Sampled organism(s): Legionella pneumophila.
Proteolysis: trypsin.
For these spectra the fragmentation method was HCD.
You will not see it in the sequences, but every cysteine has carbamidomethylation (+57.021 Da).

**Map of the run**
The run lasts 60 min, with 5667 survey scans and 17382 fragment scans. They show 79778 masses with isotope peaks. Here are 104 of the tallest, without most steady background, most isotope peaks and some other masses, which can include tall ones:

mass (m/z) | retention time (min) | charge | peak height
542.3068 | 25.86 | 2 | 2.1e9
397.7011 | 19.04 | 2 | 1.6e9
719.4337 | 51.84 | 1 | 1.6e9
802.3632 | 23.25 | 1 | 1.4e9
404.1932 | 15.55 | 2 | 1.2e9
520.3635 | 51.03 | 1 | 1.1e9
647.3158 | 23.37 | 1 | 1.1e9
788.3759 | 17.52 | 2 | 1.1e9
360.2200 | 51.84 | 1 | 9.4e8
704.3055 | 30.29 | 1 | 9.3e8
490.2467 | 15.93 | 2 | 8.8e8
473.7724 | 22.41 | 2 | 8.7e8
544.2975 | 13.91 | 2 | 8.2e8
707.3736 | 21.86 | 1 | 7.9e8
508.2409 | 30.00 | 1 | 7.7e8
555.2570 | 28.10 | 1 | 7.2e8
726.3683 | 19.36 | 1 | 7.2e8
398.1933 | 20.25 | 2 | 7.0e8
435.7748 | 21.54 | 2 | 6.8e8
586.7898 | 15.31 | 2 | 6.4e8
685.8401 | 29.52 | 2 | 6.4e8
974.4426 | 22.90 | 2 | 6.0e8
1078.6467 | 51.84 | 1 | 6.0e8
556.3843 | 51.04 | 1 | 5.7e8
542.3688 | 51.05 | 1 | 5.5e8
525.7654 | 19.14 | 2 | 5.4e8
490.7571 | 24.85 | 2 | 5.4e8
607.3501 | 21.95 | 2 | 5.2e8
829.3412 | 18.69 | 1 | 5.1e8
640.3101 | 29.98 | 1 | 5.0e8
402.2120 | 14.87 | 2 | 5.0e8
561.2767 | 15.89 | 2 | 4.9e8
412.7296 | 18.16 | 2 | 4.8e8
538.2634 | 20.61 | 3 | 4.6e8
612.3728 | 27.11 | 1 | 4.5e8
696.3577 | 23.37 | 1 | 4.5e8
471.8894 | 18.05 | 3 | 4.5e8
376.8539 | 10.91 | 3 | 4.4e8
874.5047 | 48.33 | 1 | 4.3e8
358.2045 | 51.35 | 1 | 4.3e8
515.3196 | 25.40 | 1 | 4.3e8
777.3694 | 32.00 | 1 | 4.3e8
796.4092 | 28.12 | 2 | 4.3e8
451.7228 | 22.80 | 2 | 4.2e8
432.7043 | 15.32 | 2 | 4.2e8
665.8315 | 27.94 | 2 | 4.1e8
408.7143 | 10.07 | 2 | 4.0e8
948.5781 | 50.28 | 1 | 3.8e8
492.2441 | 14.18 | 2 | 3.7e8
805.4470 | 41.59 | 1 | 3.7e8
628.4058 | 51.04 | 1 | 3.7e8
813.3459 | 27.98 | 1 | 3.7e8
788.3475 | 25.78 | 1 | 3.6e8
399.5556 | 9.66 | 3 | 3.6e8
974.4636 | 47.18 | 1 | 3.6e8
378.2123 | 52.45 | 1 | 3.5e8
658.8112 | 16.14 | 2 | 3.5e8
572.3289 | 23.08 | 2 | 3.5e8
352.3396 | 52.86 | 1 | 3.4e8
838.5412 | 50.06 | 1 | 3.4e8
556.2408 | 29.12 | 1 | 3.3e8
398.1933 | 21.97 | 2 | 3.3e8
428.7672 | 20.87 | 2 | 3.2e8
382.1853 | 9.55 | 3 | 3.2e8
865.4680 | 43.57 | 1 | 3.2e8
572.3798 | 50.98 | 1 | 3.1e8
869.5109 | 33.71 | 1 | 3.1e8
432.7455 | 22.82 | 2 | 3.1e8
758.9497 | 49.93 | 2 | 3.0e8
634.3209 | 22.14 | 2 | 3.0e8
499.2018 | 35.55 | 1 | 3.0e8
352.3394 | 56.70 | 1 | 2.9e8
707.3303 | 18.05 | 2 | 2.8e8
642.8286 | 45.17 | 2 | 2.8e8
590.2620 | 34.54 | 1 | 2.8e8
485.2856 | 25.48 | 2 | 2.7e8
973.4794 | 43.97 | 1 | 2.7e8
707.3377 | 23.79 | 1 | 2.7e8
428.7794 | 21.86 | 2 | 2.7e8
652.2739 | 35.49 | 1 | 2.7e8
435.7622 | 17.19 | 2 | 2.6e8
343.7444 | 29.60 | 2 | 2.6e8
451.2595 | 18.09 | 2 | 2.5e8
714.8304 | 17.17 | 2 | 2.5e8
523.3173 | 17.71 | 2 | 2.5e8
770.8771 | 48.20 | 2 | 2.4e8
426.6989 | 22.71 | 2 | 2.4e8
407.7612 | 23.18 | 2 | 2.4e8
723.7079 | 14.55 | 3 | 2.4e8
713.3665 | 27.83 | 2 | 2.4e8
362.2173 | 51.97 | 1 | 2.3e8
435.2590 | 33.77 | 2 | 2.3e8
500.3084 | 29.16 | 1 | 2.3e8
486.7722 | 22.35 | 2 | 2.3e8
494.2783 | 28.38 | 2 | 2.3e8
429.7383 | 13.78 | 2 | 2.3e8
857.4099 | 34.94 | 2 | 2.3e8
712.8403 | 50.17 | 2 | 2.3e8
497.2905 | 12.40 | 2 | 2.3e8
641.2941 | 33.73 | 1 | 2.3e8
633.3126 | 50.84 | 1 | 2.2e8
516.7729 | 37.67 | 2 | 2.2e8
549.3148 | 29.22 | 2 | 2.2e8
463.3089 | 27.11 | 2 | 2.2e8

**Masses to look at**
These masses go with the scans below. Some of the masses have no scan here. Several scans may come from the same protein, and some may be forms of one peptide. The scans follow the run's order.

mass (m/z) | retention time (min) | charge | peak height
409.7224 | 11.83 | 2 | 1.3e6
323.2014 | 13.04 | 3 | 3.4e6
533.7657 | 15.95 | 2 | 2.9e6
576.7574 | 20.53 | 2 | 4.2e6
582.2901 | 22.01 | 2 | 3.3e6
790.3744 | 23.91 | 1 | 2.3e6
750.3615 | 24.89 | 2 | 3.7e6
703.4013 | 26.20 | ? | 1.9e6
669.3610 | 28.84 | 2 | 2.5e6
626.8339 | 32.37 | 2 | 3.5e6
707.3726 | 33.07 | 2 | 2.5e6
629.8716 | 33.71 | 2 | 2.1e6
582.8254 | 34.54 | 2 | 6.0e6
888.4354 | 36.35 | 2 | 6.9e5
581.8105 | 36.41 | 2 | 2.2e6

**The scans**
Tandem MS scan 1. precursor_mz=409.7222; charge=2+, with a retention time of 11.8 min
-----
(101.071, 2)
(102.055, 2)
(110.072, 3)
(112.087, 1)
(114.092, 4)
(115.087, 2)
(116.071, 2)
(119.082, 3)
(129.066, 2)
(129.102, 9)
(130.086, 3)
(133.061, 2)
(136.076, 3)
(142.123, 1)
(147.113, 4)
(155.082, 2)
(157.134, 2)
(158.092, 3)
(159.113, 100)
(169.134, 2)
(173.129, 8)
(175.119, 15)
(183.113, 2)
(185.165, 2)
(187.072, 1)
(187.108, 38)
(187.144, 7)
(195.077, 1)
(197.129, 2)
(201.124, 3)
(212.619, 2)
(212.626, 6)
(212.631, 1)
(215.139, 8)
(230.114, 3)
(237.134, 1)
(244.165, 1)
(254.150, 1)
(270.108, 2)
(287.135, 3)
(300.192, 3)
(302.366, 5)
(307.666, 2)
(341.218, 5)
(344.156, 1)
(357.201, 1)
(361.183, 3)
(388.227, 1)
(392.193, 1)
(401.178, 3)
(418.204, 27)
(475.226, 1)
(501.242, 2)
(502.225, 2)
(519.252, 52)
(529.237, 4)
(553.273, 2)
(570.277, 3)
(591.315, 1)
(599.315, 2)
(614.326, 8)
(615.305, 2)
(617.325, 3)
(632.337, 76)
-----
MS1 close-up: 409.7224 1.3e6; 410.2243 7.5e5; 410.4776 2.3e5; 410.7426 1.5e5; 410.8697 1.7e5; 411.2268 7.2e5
Possible sequences:
#1 SVLTGGER	0.85
#2 something else	0.15
From: Electron transfer flavoprotein-ubiquinone oxidoreductase (JBJ86_02290, A0AAN5SZP2)
What each peak is: {"102.055": "immonium E", "112.087": "immonium R-NH3", "158.092": "y(1)-NH3", "159.113": "a(2)", "175.119": "y(1)", "187.072": "int. GE", "187.108": "b(2)", "187.144": "int. LT-CO", "197.129": "int. LT-H2O", "215.139": "int. LT", "287.135": "y(2)-NH3", "300.192": "b(3)", "307.666": "y(6)-H2O++", "344.156": "y(3)-NH3", "357.201": "y(7)-H2O++", "361.183": "y(3)", "401.178": "y(4)-NH3", "418.204": "y(4)", "501.242": "y(5)-H2O", "502.225": "y(5)-NH3", "519.252": "y(5)", "614.326": "y(6)-H2O", "615.305": "y(6)-NH3", "632.337": "y(6)"}

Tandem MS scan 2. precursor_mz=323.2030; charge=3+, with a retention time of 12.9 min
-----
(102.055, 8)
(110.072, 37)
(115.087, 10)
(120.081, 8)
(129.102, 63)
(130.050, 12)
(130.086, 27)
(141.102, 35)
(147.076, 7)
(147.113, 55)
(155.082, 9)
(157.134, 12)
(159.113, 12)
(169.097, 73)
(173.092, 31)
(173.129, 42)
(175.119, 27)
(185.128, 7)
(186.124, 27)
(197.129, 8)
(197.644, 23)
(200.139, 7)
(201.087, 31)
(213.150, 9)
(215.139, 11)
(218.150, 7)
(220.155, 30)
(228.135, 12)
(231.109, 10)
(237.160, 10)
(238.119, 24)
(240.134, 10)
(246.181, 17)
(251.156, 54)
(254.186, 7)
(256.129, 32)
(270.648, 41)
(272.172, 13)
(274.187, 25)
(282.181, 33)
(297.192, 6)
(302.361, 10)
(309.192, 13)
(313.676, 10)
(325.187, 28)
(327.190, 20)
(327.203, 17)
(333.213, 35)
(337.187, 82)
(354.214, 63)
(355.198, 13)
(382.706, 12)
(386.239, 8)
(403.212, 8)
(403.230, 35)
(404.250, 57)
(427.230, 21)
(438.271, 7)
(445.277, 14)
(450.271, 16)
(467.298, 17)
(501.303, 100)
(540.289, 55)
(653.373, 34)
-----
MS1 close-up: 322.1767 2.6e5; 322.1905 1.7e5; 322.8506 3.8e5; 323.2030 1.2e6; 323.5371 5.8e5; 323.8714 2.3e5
Possible sequences:
#1 GKPALPASVK	0.99
From: Cytochrome b (O6C86_15920, A0AAQ2I444)
What each peak is: {"129.102": "y(1)-H2O", "130.086": "y(1)-NH3", "147.113": "y(1)", "157.134": "int. AL-CO", "169.097": "b(2)-NH3", "185.128": "int. AL", "186.124": "b(2)", "238.119": "int. PAS-H2O", "246.181": "y(2)", "251.156": "y(5)++", "256.129": "int. PAS", "282.181": "int. PAL", "297.192": "int. KPA", "309.192": "b(7)-H2O++", "333.213": "y(3)", "337.187": "b(4)-NH3", "354.214": "b(4)", "355.198": "int. PASV", "386.239": "y(4)-H2O", "404.250": "y(4)", "450.271": "b(5)-NH3", "467.298": "b(5)", "501.303": "y(5)"}

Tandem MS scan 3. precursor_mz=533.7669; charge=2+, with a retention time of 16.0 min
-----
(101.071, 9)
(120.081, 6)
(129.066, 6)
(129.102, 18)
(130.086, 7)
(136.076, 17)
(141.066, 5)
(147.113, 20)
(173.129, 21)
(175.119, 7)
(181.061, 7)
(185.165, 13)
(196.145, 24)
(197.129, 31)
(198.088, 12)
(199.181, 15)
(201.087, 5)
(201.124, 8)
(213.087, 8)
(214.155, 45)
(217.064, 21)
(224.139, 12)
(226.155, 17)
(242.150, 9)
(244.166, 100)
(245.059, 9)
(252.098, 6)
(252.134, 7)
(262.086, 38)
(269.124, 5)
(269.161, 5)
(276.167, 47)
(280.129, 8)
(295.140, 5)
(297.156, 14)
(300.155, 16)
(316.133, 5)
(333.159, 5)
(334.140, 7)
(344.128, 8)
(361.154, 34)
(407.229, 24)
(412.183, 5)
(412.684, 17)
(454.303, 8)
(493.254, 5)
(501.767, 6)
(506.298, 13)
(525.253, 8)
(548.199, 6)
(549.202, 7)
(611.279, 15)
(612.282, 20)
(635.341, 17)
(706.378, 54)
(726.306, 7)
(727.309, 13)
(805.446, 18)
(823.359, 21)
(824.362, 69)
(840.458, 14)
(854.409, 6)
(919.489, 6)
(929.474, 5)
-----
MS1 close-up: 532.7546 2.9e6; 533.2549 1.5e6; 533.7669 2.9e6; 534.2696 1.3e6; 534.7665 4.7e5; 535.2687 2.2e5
Possible sequences:
#1 M[+15.9949]NVAEVYPK	0.99
From: Acyl carrier protein (acpP, A0A378KCA2)
What each peak is: {"129.102": "y(1)-H2O", "130.086": "y(1)-NH3", "136.076": "immonium Y", "147.113": "y(1)", "198.088": "b(2)-CH4SO", "226.155": "y(2)-H2O", "244.166": "y(2)", "245.059": "b(2)-NH3", "262.086": "b(2)", "297.156": "b(3)-CH4SO", "300.155": "int. VAE", "333.159": "a(3)", "344.128": "b(3)-NH3", "361.154": "b(3)", "407.229": "y(3)", "501.767": "prec-CH4SO++", "506.298": "y(4)", "525.253": "prec-NH3++", "635.341": "y(5)", "706.378": "y(6)", "805.446": "y(7)", "823.359": "b(7)", "919.489": "y(8)"}

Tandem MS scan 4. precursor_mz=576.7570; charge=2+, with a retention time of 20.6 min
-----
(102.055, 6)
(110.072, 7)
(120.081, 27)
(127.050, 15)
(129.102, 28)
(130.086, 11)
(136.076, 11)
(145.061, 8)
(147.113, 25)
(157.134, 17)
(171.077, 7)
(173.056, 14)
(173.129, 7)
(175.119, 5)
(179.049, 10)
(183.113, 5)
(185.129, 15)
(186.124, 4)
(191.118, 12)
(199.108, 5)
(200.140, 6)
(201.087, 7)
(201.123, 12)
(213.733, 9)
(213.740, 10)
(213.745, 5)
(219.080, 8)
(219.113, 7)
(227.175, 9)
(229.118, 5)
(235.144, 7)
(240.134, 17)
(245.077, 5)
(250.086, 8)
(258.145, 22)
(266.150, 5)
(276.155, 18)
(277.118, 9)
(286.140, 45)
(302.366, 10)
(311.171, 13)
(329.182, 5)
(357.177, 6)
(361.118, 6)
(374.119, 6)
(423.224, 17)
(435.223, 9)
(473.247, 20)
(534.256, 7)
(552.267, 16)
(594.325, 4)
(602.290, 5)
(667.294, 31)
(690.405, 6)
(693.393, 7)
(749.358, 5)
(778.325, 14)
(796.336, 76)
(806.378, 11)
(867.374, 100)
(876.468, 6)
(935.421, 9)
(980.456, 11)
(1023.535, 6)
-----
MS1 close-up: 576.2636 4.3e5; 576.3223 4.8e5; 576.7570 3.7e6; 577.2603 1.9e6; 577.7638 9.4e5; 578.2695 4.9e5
Possible sequences:
#1 GDLAEDEFEK	0.99
From: Acyl carrier protein (acpP, A0A378KCA2)
What each peak is: {"102.055": "immonium E", "120.081": "immonium F", "129.102": "y(1)-H2O", "130.086": "y(1)-NH3", "145.061": "a(2)", "147.113": "y(1)", "157.134": "int. LA-CO", "173.056": "b(2)", "185.129": "int. LA", "201.087": "int. AE", "201.123": "int. DL-CO", "229.118": "int. DL", "245.077": "int. ED", "258.145": "a(3)", "276.155": "y(2)", "277.118": "int. EF", "286.140": "b(3)", "329.182": "a(4)", "357.177": "b(4)", "374.119": "int. EDE", "423.224": "y(3)", "534.256": "y(4)-H2O", "552.267": "y(4)", "667.294": "y(5)", "778.325": "y(6)-H2O", "796.336": "y(6)", "867.374": "y(7)", "980.456": "y(8)"}

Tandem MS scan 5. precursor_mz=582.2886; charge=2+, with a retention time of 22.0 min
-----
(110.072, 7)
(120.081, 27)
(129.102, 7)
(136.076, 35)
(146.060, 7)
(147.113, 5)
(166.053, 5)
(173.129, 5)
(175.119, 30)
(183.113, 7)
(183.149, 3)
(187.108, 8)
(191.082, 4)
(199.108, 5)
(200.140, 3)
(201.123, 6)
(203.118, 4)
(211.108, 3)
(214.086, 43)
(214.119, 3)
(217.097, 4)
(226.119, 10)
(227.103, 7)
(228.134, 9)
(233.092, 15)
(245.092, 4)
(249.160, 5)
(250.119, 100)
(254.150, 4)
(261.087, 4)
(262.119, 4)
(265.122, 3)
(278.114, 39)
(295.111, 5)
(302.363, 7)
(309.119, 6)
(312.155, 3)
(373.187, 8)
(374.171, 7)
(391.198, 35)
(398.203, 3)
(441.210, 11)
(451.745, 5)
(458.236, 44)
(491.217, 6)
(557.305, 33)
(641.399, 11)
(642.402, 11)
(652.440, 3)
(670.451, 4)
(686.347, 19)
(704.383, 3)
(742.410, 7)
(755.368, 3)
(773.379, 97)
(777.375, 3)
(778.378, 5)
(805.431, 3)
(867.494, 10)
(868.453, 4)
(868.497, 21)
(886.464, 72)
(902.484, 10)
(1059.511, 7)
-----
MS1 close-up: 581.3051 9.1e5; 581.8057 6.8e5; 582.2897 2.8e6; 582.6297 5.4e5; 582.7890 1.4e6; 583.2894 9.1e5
Possible sequences:
#1 NYLSEVPADR	0.99
From: Acyl carrier protein (acpP, A0A378KCA2)
What each peak is: {"136.076": "immonium Y", "173.129": "int. LS-CO", "175.119": "y(1)", "183.113": "int. LS-H2O", "201.123": "int. LS", "250.119": "a(2)", "261.087": "b(2)-NH3", "278.114": "b(2)", "373.187": "b(3)-H2O", "374.171": "b(3)-NH3", "391.198": "b(3)", "441.210": "y(4)-NH3", "458.236": "y(4)", "557.305": "y(5)", "686.347": "y(6)", "755.368": "y(7)-H2O", "773.379": "y(7)", "868.453": "y(8)-H2O", "886.464": "y(8)"}

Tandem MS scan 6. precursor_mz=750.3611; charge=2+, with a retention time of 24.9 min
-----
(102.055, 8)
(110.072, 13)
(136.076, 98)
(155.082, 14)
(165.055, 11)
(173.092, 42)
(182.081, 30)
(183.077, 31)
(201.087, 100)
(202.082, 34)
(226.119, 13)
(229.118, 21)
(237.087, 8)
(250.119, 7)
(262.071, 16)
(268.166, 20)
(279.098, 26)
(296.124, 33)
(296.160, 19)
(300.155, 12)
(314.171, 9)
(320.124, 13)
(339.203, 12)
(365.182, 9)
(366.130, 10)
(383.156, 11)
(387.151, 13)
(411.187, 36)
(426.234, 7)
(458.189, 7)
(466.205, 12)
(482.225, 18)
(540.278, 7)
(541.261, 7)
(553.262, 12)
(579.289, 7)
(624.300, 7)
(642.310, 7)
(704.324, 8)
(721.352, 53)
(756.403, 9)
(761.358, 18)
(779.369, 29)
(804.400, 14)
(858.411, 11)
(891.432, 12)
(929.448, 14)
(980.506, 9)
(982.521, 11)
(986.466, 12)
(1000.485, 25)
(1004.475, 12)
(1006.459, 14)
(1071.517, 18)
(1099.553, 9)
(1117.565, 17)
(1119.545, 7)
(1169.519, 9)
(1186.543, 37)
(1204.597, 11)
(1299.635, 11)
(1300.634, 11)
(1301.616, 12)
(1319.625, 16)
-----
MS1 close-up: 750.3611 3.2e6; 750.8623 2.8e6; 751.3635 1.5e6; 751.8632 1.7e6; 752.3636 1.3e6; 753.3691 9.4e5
Possible sequences:
#1 EAIDAAAHPQLSNY	0.99
From: Endolytic murein transglycosylase (yceG, A0A378K454)
What each peak is: {"102.055": "a(1)", "110.072": "immonium H", "136.076": "immonium Y", "173.092": "a(2)", "182.081": "y(1)", "183.077": "b(2)-H2O", "201.087": "b(2)", "202.082": "int. SN", "226.119": "int. PQ", "229.118": "int. ID", "279.098": "y(2)-NH3", "296.124": "y(2)", "296.160": "b(3)-H2O", "300.155": "int. AID", "314.171": "b(3)", "339.203": "int. PQL", "366.130": "y(3)-NH3", "383.156": "y(3)", "411.187": "b(4)-H2O", "426.234": "int. PQLS", "482.225": "b(5)-H2O", "540.278": "int. PQLSN", "553.262": "b(6)-H2O", "624.300": "y(5)", "642.310": "b(7)", "704.324": "y(6)-NH3", "721.352": "y(6)", "761.358": "b(8)-H2O", "779.369": "b(8)", "858.411": "y(7)", "929.448": "y(8)", "986.466": "b(10)-H2O", "1000.485": "y(9)", "1004.475": "b(10)", "1071.517": "y(10)", "1099.553": "b(11)-H2O", "1117.565": "b(11)", "1169.519": "y(11)-NH3", "1186.543": "y(11)", "1204.597": "b(12)", "1299.635": "y(12)", "1300.634": "b(13)-H2O", "1301.616": "b(13)-NH3"}

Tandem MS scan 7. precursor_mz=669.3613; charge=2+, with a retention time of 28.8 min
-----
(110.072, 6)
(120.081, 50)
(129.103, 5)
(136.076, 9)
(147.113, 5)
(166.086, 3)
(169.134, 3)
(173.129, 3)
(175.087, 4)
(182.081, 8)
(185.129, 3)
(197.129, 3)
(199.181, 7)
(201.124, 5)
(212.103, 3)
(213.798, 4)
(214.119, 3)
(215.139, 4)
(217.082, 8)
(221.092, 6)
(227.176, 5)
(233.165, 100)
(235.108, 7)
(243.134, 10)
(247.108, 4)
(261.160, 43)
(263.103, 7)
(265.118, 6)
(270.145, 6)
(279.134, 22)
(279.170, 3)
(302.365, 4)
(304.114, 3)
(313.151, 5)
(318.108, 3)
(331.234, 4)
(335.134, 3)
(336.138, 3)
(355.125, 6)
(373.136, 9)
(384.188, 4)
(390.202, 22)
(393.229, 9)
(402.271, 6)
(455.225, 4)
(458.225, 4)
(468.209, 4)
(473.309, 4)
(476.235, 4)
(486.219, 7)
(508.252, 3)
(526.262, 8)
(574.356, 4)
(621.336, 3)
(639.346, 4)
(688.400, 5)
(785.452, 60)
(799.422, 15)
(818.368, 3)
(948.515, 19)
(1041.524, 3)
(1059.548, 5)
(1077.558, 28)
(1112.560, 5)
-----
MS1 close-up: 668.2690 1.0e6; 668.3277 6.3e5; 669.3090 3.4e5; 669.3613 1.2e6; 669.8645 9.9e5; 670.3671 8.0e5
Possible sequences:
#1 FIEYPNTAAALK	0.99
From: Amino acid dehydrogenase (JBJ86_15140, O85768)
What each peak is: {"120.081": "immonium F", "129.103": "y(1)-H2O", "136.076": "immonium Y", "147.113": "y(1)", "185.129": "int. AL", "212.103": "int. PN", "214.119": "int. AAA", "215.139": "int. IE-CO", "233.165": "a(2)", "243.134": "int. IE", "261.160": "b(2)", "279.170": "y(6)-NH3++", "313.151": "int. PNT", "331.234": "y(3)", "384.188": "int. PNTA", "390.202": "b(3)", "393.229": "y(8)++", "402.271": "y(4)", "455.225": "int. PNTAA", "473.309": "y(5)", "526.262": "int. PNTAAA", "574.356": "y(6)", "688.400": "y(7)", "785.452": "y(8)", "948.515": "y(9)", "1059.548": "y(10)-H2O", "1077.558": "y(10)"}

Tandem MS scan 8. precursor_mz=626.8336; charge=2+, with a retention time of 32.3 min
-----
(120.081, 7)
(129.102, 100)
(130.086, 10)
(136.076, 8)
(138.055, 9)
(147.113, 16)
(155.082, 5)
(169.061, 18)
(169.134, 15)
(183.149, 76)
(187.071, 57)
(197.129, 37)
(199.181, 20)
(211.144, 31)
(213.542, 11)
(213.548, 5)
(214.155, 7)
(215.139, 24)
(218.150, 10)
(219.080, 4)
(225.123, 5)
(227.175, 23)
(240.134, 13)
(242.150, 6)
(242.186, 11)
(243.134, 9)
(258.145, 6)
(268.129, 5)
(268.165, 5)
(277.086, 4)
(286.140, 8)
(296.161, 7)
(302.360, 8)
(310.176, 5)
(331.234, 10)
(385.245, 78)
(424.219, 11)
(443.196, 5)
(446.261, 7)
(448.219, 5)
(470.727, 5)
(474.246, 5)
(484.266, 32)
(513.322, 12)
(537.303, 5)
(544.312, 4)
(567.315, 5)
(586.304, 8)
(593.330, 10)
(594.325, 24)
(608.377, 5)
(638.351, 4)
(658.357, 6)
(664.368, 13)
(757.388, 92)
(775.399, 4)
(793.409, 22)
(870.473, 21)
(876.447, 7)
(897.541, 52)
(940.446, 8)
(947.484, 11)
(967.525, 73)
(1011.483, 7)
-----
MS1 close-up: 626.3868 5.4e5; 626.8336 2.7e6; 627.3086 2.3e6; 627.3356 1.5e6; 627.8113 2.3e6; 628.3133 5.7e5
Possible sequences:
#1 EGVPIYGLNYK	0.99
From: DsbE family thiol:disulfide interchange protein (C3928_05010, A0A2S6F1T8)
What each peak is: {"129.102": "y(1)-H2O", "130.086": "y(1)-NH3", "136.076": "immonium Y", "147.113": "y(1)", "169.061": "b(2)-H2O", "187.071": "b(2)", "258.145": "a(3)", "268.129": "b(3)-H2O", "286.140": "b(3)", "310.176": "y(2)", "424.219": "y(3)", "448.219": "int. YGLN", "484.266": "y(8)++", "537.303": "y(4)", "544.312": "int. PIYGL", "594.325": "y(5)", "658.357": "int. PIYGLN", "757.388": "y(6)", "870.473": "y(7)", "967.525": "y(8)"}

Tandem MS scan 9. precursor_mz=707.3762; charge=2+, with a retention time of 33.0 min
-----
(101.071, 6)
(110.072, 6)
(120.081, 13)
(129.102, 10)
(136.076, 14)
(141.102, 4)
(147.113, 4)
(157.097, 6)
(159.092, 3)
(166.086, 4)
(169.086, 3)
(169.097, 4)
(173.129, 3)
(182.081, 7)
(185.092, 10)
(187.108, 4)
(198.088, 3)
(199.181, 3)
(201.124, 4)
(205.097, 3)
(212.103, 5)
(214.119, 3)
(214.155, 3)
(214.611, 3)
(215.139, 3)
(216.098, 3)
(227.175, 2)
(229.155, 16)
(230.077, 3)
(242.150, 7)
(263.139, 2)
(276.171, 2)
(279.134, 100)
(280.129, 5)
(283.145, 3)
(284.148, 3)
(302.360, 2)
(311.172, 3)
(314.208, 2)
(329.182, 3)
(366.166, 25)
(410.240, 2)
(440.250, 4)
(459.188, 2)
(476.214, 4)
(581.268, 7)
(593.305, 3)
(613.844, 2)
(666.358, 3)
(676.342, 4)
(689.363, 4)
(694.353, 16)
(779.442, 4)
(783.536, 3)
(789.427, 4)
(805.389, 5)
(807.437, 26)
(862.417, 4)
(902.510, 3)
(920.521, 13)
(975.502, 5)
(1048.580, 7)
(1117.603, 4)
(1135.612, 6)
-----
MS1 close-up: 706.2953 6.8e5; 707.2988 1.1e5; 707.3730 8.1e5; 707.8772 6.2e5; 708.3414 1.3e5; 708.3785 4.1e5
Possible sequences:
#1 LTHNDLLIQSPY	0.98
From: Endolytic murein transglycosylase (yceG, A0A378K454)
What each peak is: {"101.071": "immonium Q", "110.072": "immonium H", "136.076": "immonium Y", "157.097": "int. SP-CO", "182.081": "y(1)", "185.092": "int. SP", "198.088": "int. QS-H2O", "199.181": "int. LL-CO", "214.155": "int. IQ-CO", "215.139": "b(2)", "216.098": "int. QS", "227.175": "int. LL", "230.077": "int. ND", "242.150": "int. IQ", "279.134": "y(2)", "311.172": "int. IQS-H2O", "329.182": "int. IQS", "366.166": "y(3)", "476.214": "y(4)-H2O", "581.268": "b(5)", "666.358": "a(6)", "676.342": "b(6)-H2O", "694.353": "b(6)", "779.442": "a(7)", "789.427": "b(7)-H2O", "807.437": "b(7)", "902.510": "b(8)-H2O", "920.521": "b(8)", "1048.580": "b(9)", "1117.603": "b(10)-H2O", "1135.612": "b(10)"}

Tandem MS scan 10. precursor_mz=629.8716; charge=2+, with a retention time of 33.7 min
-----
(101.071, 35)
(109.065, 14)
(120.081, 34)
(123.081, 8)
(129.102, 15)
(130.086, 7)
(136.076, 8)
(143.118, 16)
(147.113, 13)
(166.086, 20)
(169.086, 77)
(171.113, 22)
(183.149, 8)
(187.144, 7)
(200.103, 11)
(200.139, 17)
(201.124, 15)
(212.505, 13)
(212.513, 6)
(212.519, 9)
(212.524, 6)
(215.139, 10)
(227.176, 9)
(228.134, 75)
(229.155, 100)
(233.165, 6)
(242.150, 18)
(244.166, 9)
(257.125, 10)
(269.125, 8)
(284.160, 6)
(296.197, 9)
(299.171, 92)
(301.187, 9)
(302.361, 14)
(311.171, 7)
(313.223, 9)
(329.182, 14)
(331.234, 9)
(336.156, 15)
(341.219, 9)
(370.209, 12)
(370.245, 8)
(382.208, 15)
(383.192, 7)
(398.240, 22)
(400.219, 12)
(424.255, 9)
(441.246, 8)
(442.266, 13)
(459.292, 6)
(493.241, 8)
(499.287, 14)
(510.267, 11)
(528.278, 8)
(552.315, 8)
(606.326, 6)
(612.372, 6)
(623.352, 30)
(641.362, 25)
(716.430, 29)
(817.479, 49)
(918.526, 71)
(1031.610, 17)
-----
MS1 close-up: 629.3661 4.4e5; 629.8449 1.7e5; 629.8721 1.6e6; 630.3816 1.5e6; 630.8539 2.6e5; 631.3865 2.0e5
Possible sequences:
#1 GGILTTSGLQALK	0.95
From: Acyl carrier protein (acpP, A0A378KCA2)
What each peak is: {"101.071": "immonium Q", "129.102": "y(1)-H2O", "130.086": "y(1)-NH3", "147.113": "y(1)", "200.139": "a(3)", "228.134": "b(3)", "299.171": "int. GLQ", "313.223": "y(3)-H2O", "331.234": "y(3)", "341.219": "b(4)", "370.209": "int. GLQA", "424.255": "b(5)-H2O", "442.266": "b(5)", "459.292": "y(4)", "612.372": "y(6)-NH3", "716.430": "y(7)", "817.479": "y(8)", "918.526": "y(9)", "1031.610": "y(10)"}

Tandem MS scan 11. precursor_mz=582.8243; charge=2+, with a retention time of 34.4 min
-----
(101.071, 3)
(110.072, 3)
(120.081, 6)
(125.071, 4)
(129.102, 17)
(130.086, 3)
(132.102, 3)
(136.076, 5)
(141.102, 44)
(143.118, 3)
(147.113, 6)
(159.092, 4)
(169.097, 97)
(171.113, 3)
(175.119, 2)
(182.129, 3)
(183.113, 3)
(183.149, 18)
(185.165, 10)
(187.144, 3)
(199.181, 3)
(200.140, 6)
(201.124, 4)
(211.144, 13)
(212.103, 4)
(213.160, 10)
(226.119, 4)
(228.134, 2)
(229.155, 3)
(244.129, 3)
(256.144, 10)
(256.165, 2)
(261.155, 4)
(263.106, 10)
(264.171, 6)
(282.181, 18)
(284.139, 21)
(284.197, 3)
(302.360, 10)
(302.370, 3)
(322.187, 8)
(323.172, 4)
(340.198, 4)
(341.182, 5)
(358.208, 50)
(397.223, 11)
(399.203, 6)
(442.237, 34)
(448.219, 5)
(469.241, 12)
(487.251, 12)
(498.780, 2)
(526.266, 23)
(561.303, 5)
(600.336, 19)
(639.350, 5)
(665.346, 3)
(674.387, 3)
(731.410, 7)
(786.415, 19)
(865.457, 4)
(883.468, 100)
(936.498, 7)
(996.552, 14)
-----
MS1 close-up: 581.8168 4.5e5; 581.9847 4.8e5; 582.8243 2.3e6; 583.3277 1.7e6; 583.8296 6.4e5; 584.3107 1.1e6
Possible sequences:
#1 APLPWIEPNK	0.99
From: Cytochrome b (O6C86_15920, A0AAQ2I444)
What each peak is: {"129.102": "y(1)-H2O", "130.086": "y(1)-NH3", "141.102": "a(2)", "147.113": "y(1)", "159.092": "immonium W", "169.097": "b(2)", "183.149": "int. PL-CO", "211.144": "int. PL", "212.103": "int. PN", "244.129": "y(2)-NH3", "256.144": "int. PW-CO", "261.155": "y(2)", "264.171": "b(3)-H2O", "282.181": "b(3)", "284.139": "int. PW", "340.198": "y(3)-H2O", "341.182": "y(3)-NH3", "358.208": "y(3)", "397.223": "int. LPW", "442.237": "y(7)++", "469.241": "y(4)-H2O", "487.251": "y(4)", "498.780": "y(8)++", "526.266": "int. PWIE", "600.336": "y(5)", "786.415": "y(6)", "865.457": "y(7)-H2O", "883.468": "y(7)", "996.552": "y(8)"}

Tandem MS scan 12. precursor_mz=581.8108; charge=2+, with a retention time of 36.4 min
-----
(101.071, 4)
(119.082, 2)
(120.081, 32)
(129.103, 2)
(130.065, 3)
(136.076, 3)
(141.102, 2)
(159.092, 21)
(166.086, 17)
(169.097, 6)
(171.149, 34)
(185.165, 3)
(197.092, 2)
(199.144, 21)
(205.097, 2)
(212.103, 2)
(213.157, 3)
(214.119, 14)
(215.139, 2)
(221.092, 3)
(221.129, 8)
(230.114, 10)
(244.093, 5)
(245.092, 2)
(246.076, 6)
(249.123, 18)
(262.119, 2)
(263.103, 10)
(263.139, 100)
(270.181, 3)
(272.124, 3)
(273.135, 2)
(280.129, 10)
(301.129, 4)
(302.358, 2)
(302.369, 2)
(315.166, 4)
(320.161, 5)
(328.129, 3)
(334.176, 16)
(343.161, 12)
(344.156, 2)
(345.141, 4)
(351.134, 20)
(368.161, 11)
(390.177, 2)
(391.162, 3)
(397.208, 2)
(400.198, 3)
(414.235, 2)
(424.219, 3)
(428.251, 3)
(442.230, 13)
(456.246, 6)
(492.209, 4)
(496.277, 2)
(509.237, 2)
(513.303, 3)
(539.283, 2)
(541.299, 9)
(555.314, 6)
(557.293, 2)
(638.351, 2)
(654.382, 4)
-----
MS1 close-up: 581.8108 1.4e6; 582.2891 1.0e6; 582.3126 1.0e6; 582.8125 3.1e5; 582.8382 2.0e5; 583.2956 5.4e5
Possible sequences:
#1 VVAGDVITQNF	0.99
From: Endolytic murein transglycosylase (yceG, A0A378K454)
What each peak is: {"101.071": "immonium Q", "120.081": "immonium F", "166.086": "y(1)", "171.149": "a(2)", "199.144": "b(2)", "244.093": "int. AGD", "262.119": "y(2)-H2O", "263.103": "y(2)-NH3", "270.181": "b(3)", "272.124": "int. GDV", "280.129": "y(2)", "343.161": "int. VAGD", "344.156": "int. TQN", "390.177": "y(3)-H2O", "391.162": "y(3)-NH3", "414.235": "a(5)", "424.219": "b(5)-H2O", "442.230": "b(5)", "492.209": "y(4)-NH3", "509.237": "y(4)", "513.303": "a(6)", "541.299": "b(6)", "654.382": "b(7)"}

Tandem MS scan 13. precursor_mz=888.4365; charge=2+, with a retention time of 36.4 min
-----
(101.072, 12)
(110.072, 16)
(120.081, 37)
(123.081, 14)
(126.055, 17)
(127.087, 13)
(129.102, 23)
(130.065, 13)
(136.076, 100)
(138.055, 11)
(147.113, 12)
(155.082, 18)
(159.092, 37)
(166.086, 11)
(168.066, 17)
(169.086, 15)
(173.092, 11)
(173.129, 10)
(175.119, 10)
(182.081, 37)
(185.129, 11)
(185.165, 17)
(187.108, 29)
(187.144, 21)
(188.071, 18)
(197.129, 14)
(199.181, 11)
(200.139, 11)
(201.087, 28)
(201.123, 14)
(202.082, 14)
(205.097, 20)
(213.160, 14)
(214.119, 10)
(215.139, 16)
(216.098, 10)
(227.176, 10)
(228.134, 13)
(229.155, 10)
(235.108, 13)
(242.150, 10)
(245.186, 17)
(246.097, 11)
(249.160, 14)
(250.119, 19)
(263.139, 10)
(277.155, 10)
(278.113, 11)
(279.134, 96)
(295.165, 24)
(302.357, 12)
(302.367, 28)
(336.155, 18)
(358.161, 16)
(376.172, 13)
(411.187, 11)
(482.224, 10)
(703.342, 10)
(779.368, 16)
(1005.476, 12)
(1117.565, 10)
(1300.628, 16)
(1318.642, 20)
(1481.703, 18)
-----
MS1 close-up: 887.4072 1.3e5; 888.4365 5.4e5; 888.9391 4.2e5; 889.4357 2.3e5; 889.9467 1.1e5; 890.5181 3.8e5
Against scan 6, this peptide measures about 276.15 Da heavier. The peaks in common include that scan's b(2), b(8), b(11) and y(1).
Possible sequences:
#1 EAIDAAAHPQLSNYLY	0.90
From: Endolytic murein transglycosylase (yceG, A0A378K454)
What each peak is: {"101.072": "immonium Q", "110.072": "immonium H", "136.076": "immonium Y", "173.092": "a(2)", "182.081": "y(1)", "201.087": "b(2)", "214.119": "int. AAA", "277.155": "y(2)-H2O", "295.165": "y(2)", "411.187": "b(4)-H2O", "482.224": "b(5)-H2O", "703.342": "int. PQLSNY", "779.368": "b(8)", "1117.565": "b(11)", "1300.628": "b(13)-H2O", "1318.642": "b(13)", "1481.703": "b(14)"}

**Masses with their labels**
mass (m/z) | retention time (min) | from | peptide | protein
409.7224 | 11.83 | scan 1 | SVLTGGER | Electron transfer flavoprotein-ubiquinone oxidoreductase (A0AAN5SZP2)
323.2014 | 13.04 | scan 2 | GKPALPASVK | Cytochrome b (A0AAQ2I444)
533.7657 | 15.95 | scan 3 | M[+15.9949]NVAEVYPK | acpP
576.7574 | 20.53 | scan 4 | GDLAEDEFEK | acpP
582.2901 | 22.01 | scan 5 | NYLSEVPADR | acpP
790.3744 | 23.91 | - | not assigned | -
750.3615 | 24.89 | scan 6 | EAIDAAAHPQLSNY | yceG
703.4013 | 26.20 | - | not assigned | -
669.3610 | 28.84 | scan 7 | FIEYPNTAAALK | Amino acid dehydrogenase (O85768)
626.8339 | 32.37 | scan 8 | EGVPIYGLNYK | DsbE family thiol:disulfide interchange protein (A0A2S6F1T8)
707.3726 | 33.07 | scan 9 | LTHNDLLIQSPY | yceG
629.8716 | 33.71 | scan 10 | GGILTTSGLQALK | acpP
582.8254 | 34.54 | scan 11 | APLPWIEPNK | Cytochrome b (A0AAQ2I444)
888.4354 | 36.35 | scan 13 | EAIDAAAHPQLSNYLY | yceG
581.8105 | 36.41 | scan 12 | VVAGDVITQNF | yceG

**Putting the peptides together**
- Scans 2 and 11: 2 peptides of Cytochrome b (O6C86_15920, A0AAQ2I444). These scans cover residues 71-80 and 124-133 of its 182 residues.
- Scans 3, 4, 5 and 10: 4 peptides of Acyl carrier protein (acpP, A0A378KCA2). These scans cover residues 1-9 and 68-100 of its 137 residues.
- Scans 6, 9, 12 and 13: 4 peptides of Endolytic murein transglycosylase (yceG, A0A378K454). These scans cover residues 106-116, 257-268 and 287-302 of its 332 residues.